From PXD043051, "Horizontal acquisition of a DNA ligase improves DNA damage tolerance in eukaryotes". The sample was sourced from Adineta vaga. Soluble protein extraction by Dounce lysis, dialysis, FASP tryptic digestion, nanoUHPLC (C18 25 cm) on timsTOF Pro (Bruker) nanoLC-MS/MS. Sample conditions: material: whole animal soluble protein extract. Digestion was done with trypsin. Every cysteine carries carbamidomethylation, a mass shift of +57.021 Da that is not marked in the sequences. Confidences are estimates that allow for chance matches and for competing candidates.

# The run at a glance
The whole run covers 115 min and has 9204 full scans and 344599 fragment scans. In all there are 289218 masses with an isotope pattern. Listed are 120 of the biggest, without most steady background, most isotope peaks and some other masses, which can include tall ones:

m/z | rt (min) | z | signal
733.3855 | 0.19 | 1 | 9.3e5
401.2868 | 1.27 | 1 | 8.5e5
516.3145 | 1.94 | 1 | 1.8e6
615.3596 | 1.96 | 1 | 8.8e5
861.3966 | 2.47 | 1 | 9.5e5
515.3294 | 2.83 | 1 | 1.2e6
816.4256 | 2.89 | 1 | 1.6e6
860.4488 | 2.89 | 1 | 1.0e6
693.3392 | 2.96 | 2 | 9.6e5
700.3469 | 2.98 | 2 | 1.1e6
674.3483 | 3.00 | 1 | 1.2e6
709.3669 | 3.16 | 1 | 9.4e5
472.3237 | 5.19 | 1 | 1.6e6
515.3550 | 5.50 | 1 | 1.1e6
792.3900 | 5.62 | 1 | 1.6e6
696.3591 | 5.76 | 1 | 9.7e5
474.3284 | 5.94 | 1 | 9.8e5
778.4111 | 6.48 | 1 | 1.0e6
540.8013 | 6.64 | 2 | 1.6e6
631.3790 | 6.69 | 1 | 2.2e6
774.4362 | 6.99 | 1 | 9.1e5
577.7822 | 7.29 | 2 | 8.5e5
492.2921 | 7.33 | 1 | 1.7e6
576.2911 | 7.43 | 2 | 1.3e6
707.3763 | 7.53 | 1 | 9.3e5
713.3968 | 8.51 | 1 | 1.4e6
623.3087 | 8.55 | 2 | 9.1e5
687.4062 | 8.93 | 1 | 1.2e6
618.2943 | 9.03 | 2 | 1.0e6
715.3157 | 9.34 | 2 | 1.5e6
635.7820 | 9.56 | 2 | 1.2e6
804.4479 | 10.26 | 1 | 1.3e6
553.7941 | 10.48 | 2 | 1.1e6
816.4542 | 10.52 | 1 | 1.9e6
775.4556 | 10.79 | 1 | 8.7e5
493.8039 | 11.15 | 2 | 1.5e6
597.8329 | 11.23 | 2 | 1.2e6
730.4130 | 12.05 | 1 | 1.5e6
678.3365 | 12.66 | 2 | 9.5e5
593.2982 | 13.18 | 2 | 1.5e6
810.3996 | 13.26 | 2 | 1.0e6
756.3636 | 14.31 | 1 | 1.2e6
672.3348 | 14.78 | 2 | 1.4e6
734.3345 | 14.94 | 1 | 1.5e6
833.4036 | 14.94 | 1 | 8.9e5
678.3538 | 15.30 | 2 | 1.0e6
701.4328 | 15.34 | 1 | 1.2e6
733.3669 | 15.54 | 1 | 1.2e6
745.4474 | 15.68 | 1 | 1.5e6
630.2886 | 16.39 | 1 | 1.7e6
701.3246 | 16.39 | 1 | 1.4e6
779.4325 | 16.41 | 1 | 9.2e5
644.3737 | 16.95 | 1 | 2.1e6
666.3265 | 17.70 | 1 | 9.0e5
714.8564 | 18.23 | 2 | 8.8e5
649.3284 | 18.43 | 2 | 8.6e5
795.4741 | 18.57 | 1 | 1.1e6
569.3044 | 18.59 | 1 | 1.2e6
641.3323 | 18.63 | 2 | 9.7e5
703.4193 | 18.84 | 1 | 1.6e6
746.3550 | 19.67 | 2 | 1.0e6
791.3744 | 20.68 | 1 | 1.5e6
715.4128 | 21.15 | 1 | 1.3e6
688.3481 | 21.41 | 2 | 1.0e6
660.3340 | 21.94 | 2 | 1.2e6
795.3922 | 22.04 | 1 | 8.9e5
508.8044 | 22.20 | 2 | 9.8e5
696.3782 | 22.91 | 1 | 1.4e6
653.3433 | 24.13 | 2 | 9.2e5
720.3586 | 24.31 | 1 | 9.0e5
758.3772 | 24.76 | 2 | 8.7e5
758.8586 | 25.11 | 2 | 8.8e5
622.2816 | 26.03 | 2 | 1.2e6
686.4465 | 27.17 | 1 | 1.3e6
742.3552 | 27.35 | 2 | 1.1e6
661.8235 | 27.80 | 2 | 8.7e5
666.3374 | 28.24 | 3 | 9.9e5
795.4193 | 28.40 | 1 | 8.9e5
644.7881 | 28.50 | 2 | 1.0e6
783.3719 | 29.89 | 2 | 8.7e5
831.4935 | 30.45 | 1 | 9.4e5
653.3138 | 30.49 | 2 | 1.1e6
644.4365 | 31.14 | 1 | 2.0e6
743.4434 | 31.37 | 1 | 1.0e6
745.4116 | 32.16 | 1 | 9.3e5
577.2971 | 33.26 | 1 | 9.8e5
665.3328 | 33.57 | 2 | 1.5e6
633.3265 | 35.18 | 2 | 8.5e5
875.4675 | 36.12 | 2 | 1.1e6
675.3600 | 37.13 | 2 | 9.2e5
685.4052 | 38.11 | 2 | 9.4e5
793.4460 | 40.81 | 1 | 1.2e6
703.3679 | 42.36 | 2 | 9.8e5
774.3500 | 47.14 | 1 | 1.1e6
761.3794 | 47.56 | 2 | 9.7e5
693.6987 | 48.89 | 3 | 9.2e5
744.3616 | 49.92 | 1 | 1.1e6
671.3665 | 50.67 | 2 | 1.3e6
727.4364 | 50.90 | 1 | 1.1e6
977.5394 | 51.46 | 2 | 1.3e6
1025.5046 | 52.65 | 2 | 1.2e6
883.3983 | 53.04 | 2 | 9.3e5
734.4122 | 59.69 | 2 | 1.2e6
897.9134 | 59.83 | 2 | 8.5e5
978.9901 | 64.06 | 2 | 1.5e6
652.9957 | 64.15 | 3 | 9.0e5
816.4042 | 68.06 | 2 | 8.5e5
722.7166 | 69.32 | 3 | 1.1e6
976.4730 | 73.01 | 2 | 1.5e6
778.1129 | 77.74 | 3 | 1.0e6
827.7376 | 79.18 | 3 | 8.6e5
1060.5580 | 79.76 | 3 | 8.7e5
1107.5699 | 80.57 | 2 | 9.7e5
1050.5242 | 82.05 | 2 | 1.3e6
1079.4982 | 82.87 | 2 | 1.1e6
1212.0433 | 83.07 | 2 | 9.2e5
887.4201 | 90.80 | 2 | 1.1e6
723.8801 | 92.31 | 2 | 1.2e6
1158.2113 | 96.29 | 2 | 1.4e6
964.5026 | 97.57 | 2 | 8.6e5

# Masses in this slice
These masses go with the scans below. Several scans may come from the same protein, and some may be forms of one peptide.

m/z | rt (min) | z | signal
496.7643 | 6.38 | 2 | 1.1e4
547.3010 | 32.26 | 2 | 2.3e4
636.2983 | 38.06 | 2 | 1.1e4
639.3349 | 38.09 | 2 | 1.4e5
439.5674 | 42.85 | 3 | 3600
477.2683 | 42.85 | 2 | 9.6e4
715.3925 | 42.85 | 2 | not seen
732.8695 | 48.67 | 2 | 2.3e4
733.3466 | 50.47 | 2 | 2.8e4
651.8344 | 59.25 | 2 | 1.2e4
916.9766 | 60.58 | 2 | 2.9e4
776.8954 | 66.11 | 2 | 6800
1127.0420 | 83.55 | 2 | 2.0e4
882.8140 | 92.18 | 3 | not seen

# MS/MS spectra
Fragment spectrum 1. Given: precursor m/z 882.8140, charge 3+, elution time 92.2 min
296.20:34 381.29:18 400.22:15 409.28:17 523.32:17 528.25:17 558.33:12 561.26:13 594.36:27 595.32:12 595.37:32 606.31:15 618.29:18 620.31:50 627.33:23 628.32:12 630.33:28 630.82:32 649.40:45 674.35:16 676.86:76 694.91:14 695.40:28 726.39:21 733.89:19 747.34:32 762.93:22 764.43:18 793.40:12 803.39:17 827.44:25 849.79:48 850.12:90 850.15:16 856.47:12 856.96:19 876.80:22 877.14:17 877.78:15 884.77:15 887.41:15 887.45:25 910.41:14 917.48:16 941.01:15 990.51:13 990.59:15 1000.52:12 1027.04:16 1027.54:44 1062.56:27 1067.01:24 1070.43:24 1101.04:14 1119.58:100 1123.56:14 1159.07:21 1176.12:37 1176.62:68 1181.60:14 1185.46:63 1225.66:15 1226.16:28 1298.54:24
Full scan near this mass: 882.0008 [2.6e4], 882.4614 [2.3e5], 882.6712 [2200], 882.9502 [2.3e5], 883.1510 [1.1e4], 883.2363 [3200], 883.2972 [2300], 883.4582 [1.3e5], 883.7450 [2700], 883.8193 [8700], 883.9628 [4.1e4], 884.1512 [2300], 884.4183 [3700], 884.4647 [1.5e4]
Rank 1: VPVINAGDGIGEHPTQALLDVFTIR[Methyl]
Match probability: 65%
Other possibilities: VPVINAGDGIGEHPTQALLD[Methyl]VFTIR (20%)
Positional isomers that this scan does not fully resolve.
Source protein: Dihydroorotase (EDS130_LOCUS7999, A0A813WY24, Adineta ricciae)
Marked peaks for the first candidate:
296.20 → b3
381.29 → a4
409.28 → b4
523.32 → b5
594.36 → b6
630.33 → b13^2
649.40 → y5
762.93 → y13^2
764.43 → y6
793.40 → b16^2
827.44 → y14^2
849.79 → y24^3
850.12 → y24^3 isotope
876.80 → precursor-H2O^3
877.14 → precursor-NH3^3
941.01 → y17^2
990.51 → b20-H2O^2
990.59 → y8
1027.04 → y19^2
1062.56 → y20^2
1119.58 → y21^2
1176.12 → y22^2
1176.62 → y22^2 isotope
1225.66 → y23^2
1226.16 → y23^2 isotope

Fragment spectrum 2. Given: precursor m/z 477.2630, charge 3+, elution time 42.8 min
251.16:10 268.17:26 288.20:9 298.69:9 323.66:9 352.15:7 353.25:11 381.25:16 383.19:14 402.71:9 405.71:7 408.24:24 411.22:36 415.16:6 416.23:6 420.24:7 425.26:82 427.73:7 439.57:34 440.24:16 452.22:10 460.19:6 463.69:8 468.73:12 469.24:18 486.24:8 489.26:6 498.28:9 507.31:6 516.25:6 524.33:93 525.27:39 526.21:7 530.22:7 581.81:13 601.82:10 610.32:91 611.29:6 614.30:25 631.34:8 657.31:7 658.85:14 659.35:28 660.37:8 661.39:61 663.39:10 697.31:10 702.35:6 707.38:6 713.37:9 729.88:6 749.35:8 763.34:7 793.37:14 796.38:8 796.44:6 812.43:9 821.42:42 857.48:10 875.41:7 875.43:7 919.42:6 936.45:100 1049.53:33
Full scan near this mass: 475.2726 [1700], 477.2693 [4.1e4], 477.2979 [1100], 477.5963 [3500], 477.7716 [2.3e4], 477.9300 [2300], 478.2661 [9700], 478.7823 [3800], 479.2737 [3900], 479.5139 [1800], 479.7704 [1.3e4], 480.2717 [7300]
Rank 1: LPGLIDCHVHLR
Match probability: 99%
Other possibilities: none
Source protein: Dihydroorotase (EDS130_LOCUS7999, A0A813WY24, Adineta ricciae)
Marked peaks:
268.17 → b3
288.20 → y2
353.25 → a4
381.25 → b4
402.71 → y6-NH3^2
408.24 → y3-NH3
411.22 → y6^2
425.26 → y3
439.57 → y11^3
468.73 → y7^2
507.31 → y4-NH3
524.33 → y4
525.27 → y8^2
526.21 → internal IDCH
581.81 → y9^2
610.32 → y10^2
658.85 → y11^2
661.39 → y5
821.42 → y6
919.42 → y7-NH3
936.45 → y7
1049.53 → y8

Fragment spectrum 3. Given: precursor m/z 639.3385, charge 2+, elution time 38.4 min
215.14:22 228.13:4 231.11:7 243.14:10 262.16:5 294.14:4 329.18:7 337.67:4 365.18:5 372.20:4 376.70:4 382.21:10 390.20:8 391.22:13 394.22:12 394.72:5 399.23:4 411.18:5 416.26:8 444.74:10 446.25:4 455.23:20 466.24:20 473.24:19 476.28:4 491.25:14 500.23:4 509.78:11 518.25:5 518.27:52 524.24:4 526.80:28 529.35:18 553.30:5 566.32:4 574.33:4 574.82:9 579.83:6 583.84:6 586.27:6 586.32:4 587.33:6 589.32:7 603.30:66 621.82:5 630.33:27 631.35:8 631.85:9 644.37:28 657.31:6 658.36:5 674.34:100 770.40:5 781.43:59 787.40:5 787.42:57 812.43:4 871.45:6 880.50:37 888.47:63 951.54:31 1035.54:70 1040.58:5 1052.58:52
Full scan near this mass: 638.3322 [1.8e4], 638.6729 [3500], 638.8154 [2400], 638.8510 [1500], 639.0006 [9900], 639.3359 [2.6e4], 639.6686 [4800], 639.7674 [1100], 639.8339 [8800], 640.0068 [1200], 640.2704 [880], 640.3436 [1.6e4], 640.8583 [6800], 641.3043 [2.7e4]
Rank 1: EIFTLAHQYR
Match probability: 99%
Other possibilities: none
Source protein: Dihydroorotase (EDS130_LOCUS7999, A0A813WY24, Adineta ricciae)
Marked peaks:
215.14 → a2
243.14 → b2
337.67 → y5^2
372.20 → b3-H2O
390.20 → b3
394.22 → y6^2
444.74 → y7^2
466.24 → y3
473.24 → b4-H2O
491.25 → b4
500.23 → internal AHQY
518.27 → y8^2
574.82 → y9^2
586.27 → y4-NH3
586.32 → b5-H2O
603.30 → y4
630.33 → precursor-H2O^2
657.31 → y5-NH3
674.34 → y5
770.40 → y6-NH3
787.42 → y6
812.43 → b7
871.45 → y7-NH3
888.47 → y7
1035.54 → y8

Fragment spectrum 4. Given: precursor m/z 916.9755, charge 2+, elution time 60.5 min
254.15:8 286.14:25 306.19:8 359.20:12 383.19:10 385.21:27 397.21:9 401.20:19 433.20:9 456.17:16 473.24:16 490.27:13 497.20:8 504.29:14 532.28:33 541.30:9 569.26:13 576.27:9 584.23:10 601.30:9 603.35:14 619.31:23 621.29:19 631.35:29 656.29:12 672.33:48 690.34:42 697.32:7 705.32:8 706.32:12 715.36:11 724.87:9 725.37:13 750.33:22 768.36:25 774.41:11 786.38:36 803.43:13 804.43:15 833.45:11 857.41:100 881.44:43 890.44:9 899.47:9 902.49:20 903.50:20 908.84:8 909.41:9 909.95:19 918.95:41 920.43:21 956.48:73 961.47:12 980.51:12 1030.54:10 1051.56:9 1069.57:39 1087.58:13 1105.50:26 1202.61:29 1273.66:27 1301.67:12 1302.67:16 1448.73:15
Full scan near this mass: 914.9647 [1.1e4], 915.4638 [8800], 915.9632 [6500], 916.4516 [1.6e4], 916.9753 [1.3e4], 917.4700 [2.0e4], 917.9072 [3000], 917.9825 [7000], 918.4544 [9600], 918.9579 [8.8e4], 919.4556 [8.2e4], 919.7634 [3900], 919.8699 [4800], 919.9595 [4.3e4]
Rank 1: GEVVFVDGQVLAE[Methyl]QGSGK
Match probability: 20%
Other possibilities: GEVVFVDGQVLAEQGSGK[Methyl] (20%)
Positional isomers that this scan does not fully resolve.
Source protein: Dihydroorotase (EDS130_LOCUS7999, A0A813WY24, Adineta ricciae), if the peptide is right
Marked peaks for the first candidate:
286.14 → b3
385.21 → b4
532.28 → b5
601.30 → y6-H2O
603.35 → a6
619.31 → y6
631.35 → b6
672.33 → y7-H2O
690.34 → y7
724.87 → y14^2
725.37 → y14^2 isotope
774.41 → y15^2
803.43 → y8
902.49 → y9
903.50 → y9 isotope
1030.54 → y10
1069.57 → y11-H2O
1087.58 → y11
1202.61 → y12
1301.67 → y13
1302.67 → y13 isotope
1448.73 → y14

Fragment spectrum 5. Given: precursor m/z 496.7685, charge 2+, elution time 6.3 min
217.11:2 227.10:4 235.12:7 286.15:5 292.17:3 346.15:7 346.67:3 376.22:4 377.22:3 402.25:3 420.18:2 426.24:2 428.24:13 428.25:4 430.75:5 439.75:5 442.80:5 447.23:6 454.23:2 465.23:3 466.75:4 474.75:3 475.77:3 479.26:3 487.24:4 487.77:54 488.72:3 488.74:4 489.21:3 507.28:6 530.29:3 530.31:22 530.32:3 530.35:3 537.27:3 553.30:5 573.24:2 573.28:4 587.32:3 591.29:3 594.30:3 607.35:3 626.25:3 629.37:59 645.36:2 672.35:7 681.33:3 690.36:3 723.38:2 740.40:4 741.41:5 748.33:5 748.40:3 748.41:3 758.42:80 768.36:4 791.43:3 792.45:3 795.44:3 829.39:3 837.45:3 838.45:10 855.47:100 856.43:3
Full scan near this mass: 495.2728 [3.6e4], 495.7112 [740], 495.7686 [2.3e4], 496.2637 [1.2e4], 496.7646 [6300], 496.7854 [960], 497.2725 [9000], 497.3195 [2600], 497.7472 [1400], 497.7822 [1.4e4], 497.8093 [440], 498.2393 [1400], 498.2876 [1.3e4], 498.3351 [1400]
Rank 1: HPEVGAVQR
Match probability: 99%
Other possibilities: none
Source protein: Dihydroorotase (EDS130_LOCUS7999, A0A813WY24, Adineta ricciae)
Marked peaks:
217.11 → b2-H2O
227.10 → internal PE
286.15 → y2-NH3
346.15 → b3-H2O
402.25 → y3
428.24 → y8^2
454.23 → internal PEVGA
487.77 → precursor-H2O^2
530.31 → y5
553.30 → internal PEVGAV
573.28 → b6-H2O
591.29 → b6
629.37 → y6
672.35 → b7-H2O
690.36 → b7
740.40 → y7-H2O
758.42 → y7
837.45 → y8-H2O
838.45 → y8-NH3
855.47 → y8

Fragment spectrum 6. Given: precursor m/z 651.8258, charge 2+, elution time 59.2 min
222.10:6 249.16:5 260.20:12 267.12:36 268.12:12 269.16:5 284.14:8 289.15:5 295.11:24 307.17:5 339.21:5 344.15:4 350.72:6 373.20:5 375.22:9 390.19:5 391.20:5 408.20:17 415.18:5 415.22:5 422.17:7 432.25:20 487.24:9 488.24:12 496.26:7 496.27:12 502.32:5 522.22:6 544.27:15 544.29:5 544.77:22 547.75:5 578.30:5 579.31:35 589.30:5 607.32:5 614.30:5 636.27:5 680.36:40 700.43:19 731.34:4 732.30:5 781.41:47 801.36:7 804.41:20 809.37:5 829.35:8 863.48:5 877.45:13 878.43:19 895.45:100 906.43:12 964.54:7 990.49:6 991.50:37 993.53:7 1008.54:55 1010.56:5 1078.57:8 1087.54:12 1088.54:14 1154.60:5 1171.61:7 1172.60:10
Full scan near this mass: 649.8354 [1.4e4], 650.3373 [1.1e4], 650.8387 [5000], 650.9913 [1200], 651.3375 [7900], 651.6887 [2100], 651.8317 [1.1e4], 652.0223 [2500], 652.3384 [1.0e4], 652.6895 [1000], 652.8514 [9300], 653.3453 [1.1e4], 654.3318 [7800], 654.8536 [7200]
Rank 1: MYLNTTFGDLK
Match probability: 99%
Other possibilities: none
Source protein: Dihydroorotase (EDS130_LOCUS7999, A0A813WY24, Adineta ricciae)
Marked peaks:
260.20 → y2
267.12 → a2
295.11 → b2
375.22 → y3
390.19 → b3-H2O
391.20 → internal YLN
408.20 → b3
415.22 → y4-NH3
432.25 → y4
496.26 → y9-NH3^2
579.31 → y5
680.36 → y6
781.41 → y7
877.45 → y8-H2O
878.43 → y8-NH3
895.45 → y8
991.50 → y9-NH3
1008.54 → y9
1171.61 → y10

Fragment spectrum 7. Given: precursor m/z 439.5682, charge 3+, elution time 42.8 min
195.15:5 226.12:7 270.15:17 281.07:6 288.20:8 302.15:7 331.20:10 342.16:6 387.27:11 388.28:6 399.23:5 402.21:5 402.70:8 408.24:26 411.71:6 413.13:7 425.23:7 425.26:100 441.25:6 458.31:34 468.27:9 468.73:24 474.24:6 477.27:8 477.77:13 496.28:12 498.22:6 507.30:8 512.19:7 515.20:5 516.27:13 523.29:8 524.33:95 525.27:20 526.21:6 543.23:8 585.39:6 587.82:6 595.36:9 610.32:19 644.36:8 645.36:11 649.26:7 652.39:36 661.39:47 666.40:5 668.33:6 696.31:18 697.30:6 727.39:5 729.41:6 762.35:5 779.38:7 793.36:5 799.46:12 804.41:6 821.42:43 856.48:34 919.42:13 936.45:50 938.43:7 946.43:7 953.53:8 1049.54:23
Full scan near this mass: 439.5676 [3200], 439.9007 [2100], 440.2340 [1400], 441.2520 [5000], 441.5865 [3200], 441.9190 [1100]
Against scan 2, this peptide measures about 113.08 Da lighter. The two peak together, so the shorter may have broken off the longer in the ion source. Shared peaks include scan 2's y4, y5, y6, y7, y7^2, y8, y8^2 and y10^2.
Rank 1: PGLIDCHVHLR
Match probability: 99%
Other possibilities: none
Source protein: Dihydroorotase (EDS130_LOCUS7999, A0A813WY24, Adineta ricciae)
Marked peaks:
288.20 → y2
331.20 → y5^2
402.70 → y6-NH3^2
408.24 → y3-NH3
425.26 → y3
468.73 → y7^2
496.28 → b5
507.30 → y4-NH3
512.19 → internal DCHV
516.27 → y8-H2O^2
524.33 → y4
525.27 → y8^2
526.21 → internal IDCH
610.32 → y10^2
644.36 → y5-NH3
661.39 → y5
793.36 → b7
821.42 → y6
919.42 → y7-NH3
936.45 → y7
1049.54 → y8

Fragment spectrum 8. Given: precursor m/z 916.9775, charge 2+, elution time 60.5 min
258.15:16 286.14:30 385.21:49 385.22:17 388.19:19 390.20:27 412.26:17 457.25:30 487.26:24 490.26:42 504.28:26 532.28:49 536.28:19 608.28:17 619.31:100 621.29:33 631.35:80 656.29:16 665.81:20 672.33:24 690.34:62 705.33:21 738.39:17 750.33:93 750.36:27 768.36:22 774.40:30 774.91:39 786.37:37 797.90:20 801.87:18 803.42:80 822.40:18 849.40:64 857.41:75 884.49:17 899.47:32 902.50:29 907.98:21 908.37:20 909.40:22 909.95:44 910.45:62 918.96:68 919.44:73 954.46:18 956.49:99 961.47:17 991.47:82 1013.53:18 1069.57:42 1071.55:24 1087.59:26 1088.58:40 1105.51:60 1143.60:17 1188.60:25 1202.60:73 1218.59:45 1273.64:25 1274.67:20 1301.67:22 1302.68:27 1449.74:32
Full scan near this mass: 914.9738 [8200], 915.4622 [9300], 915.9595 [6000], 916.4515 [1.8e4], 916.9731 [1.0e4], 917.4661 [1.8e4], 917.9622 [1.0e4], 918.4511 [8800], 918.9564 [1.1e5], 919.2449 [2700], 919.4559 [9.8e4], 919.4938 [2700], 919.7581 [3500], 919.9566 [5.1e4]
Rank 1: GEVVFVDGQVLAE[Methyl]QGSGK
Match probability: 35%
Other possibilities: GEVVFVDGQVLAEQGSGK[Methyl] (15%)
Positional isomers that this scan does not fully resolve.
Source protein: Dihydroorotase (EDS130_LOCUS7999, A0A813WY24, Adineta ricciae), if the peptide is right
Marked peaks for the first candidate:
258.15 → a3
286.14 → b3
385.21 → b4
412.26 → internal QVLA
504.28 → a5
532.28 → b5
619.31 → y6
631.35 → b6
672.33 → y7-H2O
690.34 → y7
774.40 → y15^2
803.42 → y8
884.49 → y9-H2O
902.50 → y9
907.98 → precursor-H2O^2
1013.53 → y10-NH3
1069.57 → y11-H2O
1087.59 → y11
1143.60 → b11
1202.60 → y12
1301.67 → y13
1302.68 → y13 isotope

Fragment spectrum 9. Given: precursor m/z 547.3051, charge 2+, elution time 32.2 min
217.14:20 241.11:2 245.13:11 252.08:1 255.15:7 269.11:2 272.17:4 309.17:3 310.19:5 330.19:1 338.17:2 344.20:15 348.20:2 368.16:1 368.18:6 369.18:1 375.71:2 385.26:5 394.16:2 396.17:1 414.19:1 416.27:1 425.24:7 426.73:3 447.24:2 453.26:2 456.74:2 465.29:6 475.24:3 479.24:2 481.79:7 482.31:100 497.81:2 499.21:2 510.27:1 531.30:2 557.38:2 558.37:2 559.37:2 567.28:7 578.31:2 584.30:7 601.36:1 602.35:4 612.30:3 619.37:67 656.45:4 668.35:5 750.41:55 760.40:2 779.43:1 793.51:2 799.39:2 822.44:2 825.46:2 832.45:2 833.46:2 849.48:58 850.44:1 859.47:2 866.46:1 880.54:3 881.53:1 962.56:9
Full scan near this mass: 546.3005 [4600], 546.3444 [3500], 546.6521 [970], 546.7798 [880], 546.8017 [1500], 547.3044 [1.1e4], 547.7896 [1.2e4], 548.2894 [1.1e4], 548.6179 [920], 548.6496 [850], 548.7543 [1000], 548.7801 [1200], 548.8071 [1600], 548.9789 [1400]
Rank 1: MIVMHPLPR
Match probability: 99%
Other possibilities: none
Source protein: Dihydroorotase (EDS130_LOCUS7999, A0A813WY24, Adineta ricciae)
Marked peaks:
217.14 → a2
241.11 → internal MH-CO
245.13 → b2
255.15 → y2-NH3
269.11 → internal MH
272.17 → y2
310.19 → y5^2
344.20 → b3
348.20 → internal HPL
368.18 → internal VMH
375.71 → y6^2
385.26 → y3
425.24 → y7^2
447.24 → a4
465.29 → y4-NH3
475.24 → b4
479.24 → internal MHPL
481.79 → y8^2
482.31 → y4
584.30 → a5
602.35 → y5-NH3
612.30 → b5
619.37 → y5
750.41 → y6
822.44 → b7
832.45 → y7-NH3
849.48 → y7
962.56 → y8

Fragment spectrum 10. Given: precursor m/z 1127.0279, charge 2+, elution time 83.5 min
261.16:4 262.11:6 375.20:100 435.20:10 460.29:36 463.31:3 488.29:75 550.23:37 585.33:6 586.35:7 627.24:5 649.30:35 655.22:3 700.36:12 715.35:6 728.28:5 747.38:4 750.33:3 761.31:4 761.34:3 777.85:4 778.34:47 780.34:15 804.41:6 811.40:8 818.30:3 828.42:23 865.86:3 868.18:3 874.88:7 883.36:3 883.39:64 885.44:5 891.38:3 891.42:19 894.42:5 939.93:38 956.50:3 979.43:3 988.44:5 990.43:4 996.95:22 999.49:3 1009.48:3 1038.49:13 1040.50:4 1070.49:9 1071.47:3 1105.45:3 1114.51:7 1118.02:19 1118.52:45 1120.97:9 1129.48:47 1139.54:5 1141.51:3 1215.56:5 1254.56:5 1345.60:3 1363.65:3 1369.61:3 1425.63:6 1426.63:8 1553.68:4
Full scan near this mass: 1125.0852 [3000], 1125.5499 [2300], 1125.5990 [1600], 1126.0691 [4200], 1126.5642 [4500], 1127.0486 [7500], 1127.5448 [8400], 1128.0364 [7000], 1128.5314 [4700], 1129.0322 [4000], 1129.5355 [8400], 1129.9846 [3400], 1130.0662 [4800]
Rank 1: no reliable match

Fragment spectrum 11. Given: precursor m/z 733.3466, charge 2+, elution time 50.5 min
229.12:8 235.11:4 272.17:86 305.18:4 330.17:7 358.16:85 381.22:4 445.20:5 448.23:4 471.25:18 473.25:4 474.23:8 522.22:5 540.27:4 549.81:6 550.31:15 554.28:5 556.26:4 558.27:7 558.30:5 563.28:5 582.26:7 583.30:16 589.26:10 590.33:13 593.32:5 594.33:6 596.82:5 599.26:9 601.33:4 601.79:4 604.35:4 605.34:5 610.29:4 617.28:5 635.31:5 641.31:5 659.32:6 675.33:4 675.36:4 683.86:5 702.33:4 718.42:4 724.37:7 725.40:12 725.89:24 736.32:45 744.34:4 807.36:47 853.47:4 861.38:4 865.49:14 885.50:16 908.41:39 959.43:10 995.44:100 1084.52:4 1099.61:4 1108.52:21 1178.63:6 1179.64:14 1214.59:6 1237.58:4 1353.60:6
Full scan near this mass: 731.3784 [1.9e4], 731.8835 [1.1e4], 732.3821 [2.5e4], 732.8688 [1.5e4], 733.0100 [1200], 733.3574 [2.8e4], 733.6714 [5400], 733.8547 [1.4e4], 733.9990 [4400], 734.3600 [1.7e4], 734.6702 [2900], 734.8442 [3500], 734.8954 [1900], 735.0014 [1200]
Rank 1: LDEISTAFDSDPR
Match probability: 99%
Other possibilities: none
Source protein: Dihydroorotase (EDS130_LOCUS7999, A0A813WY24, Adineta ricciae)
Marked peaks:
229.12 → b2
272.17 → y2
330.17 → a3
358.16 → b3
445.20 → internal DEIS
471.25 → b4
474.23 → y4
540.27 → b5-H2O
558.27 → b5
589.26 → y5
610.29 → y11-H2O^2
641.31 → b6-H2O
659.32 → b6
736.32 → y6
807.36 → y7
908.41 → y8
995.44 → y9
1108.52 → y10
1237.58 → y11

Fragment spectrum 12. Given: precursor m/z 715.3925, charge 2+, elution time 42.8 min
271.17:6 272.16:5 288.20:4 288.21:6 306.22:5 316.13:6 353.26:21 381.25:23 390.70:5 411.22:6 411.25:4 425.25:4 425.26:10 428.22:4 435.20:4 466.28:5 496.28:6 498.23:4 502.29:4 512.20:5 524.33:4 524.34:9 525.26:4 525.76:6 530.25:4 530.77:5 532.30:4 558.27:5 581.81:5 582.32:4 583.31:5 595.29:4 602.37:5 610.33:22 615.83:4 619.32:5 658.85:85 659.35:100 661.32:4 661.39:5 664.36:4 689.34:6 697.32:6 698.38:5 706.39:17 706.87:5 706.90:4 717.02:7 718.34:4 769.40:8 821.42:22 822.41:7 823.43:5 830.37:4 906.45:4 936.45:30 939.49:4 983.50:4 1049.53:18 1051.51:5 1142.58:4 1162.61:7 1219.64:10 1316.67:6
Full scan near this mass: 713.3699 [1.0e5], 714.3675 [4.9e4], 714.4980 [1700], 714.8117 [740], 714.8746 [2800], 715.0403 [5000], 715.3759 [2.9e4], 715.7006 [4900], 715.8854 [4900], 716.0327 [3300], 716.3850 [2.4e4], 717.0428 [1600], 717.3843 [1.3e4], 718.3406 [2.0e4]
Same neutral mass as scan 2, in a different charge state and at about the same time. The peaks in common include scan 2's y5, y6, y7, y8, y8^2, y9^2, y10^2 and y11^2.
Rank 1: LPGLIDCHVHLR
Match probability: 99%
Other possibilities: none
Source protein: Dihydroorotase (EDS130_LOCUS7999, A0A813WY24, Adineta ricciae)
Marked peaks:
288.21 → y2
353.26 → a4
381.25 → b4
425.26 → y3
496.28 → internal PGLID
512.20 → internal DCHV
524.33 → y4
525.26 → y8^2
581.81 → y9^2
610.33 → y10^2
619.32 → b11-H2O^2
658.85 → y11^2
659.35 → y11^2 isotope
661.39 → y5
706.39 → precursor-H2O^2
706.87 → precursor-NH3^2
769.40 → b7
821.42 → y6
906.45 → b8
936.45 → y7
1049.53 → y8
1142.58 → b10
1162.61 → y9
1219.64 → y10
1316.67 → y11

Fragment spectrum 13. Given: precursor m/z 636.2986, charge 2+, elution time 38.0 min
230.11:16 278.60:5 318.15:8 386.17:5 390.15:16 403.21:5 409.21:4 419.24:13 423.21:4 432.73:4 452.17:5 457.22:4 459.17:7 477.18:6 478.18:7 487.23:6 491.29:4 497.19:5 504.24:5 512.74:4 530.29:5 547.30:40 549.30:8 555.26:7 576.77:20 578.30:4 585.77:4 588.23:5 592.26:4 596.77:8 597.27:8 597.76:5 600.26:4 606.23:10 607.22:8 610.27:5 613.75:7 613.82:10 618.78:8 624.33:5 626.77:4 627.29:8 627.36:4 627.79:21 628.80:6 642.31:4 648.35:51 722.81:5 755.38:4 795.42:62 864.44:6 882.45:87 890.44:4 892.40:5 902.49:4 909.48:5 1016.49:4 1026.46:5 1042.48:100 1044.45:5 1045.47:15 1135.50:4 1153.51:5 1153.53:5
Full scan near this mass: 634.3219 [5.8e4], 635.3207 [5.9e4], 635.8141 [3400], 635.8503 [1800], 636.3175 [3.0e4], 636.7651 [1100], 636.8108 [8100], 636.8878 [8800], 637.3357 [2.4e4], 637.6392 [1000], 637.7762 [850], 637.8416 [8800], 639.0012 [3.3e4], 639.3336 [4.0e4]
Rank 1: TQCSFTGAMLR
Match probability: 99%
Other possibilities: none
Source protein: Dihydroorotase (EDS130_LOCUS7999, A0A813WY24, Adineta ricciae)
Marked peaks:
230.11 → b2
390.15 → b3
419.24 → y3
432.73 → y8-H2O^2
459.17 → b4-H2O
477.18 → b4
512.74 → y9-H2O^2
547.30 → y5
576.77 → y10-H2O^2
585.77 → y10^2
606.23 → b5-H2O
607.22 → b5-NH3
627.29 → precursor-H2O^2
627.79 → precursor-NH3^2
648.35 → y6
795.42 → y7
864.44 → y8-H2O
882.45 → y8
1042.48 → y9
1153.51 → y10-NH3

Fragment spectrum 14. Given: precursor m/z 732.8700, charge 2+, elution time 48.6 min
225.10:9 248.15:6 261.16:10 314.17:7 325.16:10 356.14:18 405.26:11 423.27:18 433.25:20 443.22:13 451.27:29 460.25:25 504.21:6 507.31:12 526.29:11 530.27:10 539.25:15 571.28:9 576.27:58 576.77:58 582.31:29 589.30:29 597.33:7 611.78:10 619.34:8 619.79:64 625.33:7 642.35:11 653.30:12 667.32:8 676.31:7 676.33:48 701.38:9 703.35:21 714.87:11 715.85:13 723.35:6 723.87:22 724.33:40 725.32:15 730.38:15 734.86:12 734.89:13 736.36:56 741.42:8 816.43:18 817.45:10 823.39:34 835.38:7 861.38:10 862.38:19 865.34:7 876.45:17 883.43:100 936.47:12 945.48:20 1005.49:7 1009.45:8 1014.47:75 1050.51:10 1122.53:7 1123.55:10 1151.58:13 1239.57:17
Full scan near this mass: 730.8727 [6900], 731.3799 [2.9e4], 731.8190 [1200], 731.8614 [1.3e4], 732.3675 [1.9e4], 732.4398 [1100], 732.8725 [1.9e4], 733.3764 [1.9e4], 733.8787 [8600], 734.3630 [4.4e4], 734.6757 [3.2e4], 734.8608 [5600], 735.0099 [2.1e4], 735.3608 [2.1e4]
Rank 1: ILSHMFFEPSTR
Match probability: 99%
Other possibilities: none
Source protein: Dihydroorotase (EDS130_LOCUS7999, A0A813WY24, Adineta ricciae)
Marked peaks:
225.10 → internal SH
356.14 → internal SHM
423.27 → a4
433.25 → b4-H2O
443.22 → y4-NH3
451.27 → b4
460.25 → y4
571.28 → y5-H2O
576.27 → y9^2
576.77 → y9^2 isotope
582.31 → b5
589.30 → y5
619.79 → y10^2
667.32 → y11-H2O^2
676.33 → y11^2
723.87 → precursor-H2O^2
736.36 → y6
876.45 → b7
883.43 → y7
1005.49 → b8
1014.47 → y8

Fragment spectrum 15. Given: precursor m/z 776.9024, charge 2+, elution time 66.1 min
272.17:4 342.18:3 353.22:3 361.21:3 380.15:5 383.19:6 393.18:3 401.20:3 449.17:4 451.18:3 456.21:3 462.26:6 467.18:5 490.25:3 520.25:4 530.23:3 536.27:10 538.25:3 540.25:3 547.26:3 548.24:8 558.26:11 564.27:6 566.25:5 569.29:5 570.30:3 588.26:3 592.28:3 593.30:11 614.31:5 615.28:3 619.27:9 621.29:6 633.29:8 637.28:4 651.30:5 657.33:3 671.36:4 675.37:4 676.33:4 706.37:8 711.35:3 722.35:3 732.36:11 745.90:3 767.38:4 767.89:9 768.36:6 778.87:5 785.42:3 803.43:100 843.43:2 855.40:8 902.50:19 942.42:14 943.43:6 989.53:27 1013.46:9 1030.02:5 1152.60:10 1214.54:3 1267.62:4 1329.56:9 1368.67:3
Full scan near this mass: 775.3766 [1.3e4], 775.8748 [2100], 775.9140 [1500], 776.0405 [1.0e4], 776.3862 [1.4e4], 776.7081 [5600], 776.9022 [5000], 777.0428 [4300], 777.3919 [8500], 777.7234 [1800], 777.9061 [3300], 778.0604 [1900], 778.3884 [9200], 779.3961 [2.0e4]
Rank 1: LATDYSVPLMTDVK
Match probability: 99%
Other possibilities: none
Source protein: Dihydroorotase (EDS130_LOCUS7999, A0A813WY24, Adineta ricciae)
Marked peaks:
342.18 → internal PLM
361.21 → y3
380.15 → internal TDY
383.19 → b4-H2O
401.20 → b4
451.18 → internal ATDY
462.26 → y4
467.18 → internal TDYS
536.27 → a5
558.26 → internal PLMTD
564.27 → b5
593.30 → y5
633.29 → b6-H2O
651.30 → b6
657.33 → internal PLMTDV
676.33 → y12-NH3^2
706.37 → y6
711.35 → y13-H2O^2
732.36 → b7-H2O
767.89 → precursor-H2O^2
785.42 → y7-H2O
803.43 → y7
902.50 → y8
989.53 → y9
1152.60 → y10
1267.62 → y11
1368.67 → y12

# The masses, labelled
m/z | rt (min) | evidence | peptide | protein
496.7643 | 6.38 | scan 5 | HPEVGAVQR | Dihydroorotase (A0A813WY24)
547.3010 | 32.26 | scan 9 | MIVMHPLPR | Dihydroorotase (A0A813WY24)
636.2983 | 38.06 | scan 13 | TQCSFTGAMLR | Dihydroorotase (A0A813WY24)
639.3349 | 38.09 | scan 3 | EIFTLAHQYR | Dihydroorotase (A0A813WY24)
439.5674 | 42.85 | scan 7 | PGLIDCHVHLR | Dihydroorotase (A0A813WY24)
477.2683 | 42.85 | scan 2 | LPGLIDCHVHLR | Dihydroorotase (A0A813WY24)
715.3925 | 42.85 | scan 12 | LPGLIDCHVHLR | Dihydroorotase (A0A813WY24)
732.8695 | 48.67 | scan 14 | ILSHMFFEPSTR | Dihydroorotase (A0A813WY24)
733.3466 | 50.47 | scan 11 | LDEISTAFDSDPR | Dihydroorotase (A0A813WY24)
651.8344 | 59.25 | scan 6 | MYLNTTFGDLK | Dihydroorotase (A0A813WY24)
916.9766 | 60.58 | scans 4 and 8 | GEVVFVDGQVLAE[Methyl]QGSGK (only a guess) | Dihydroorotase (A0A813WY24), if the peptide is right
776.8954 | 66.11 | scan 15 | LATDYSVPLMTDVK | Dihydroorotase (A0A813WY24)
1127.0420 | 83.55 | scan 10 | unassigned | -
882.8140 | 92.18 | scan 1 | VPVINAGDGIGEHPTQALLDVFTIR[Methyl] (site uncertain) | Dihydroorotase (A0A813WY24)

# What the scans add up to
- Scans 1, 2, 3, 5, 6, 7, 9, 11, 12, 13, 14 and 15: 11 peptides of Dihydroorotase (EDS130_LOCUS7999, A0A813WY24, Adineta ricciae). These scans cover residues 1445-1458, 1492-1503, 1585-1595, 1920-1929, 1946-1968, 2007-2015, 2022-2046 and 2166-2187 of its 2211 residues. Scans 4 and 8 may belong here too.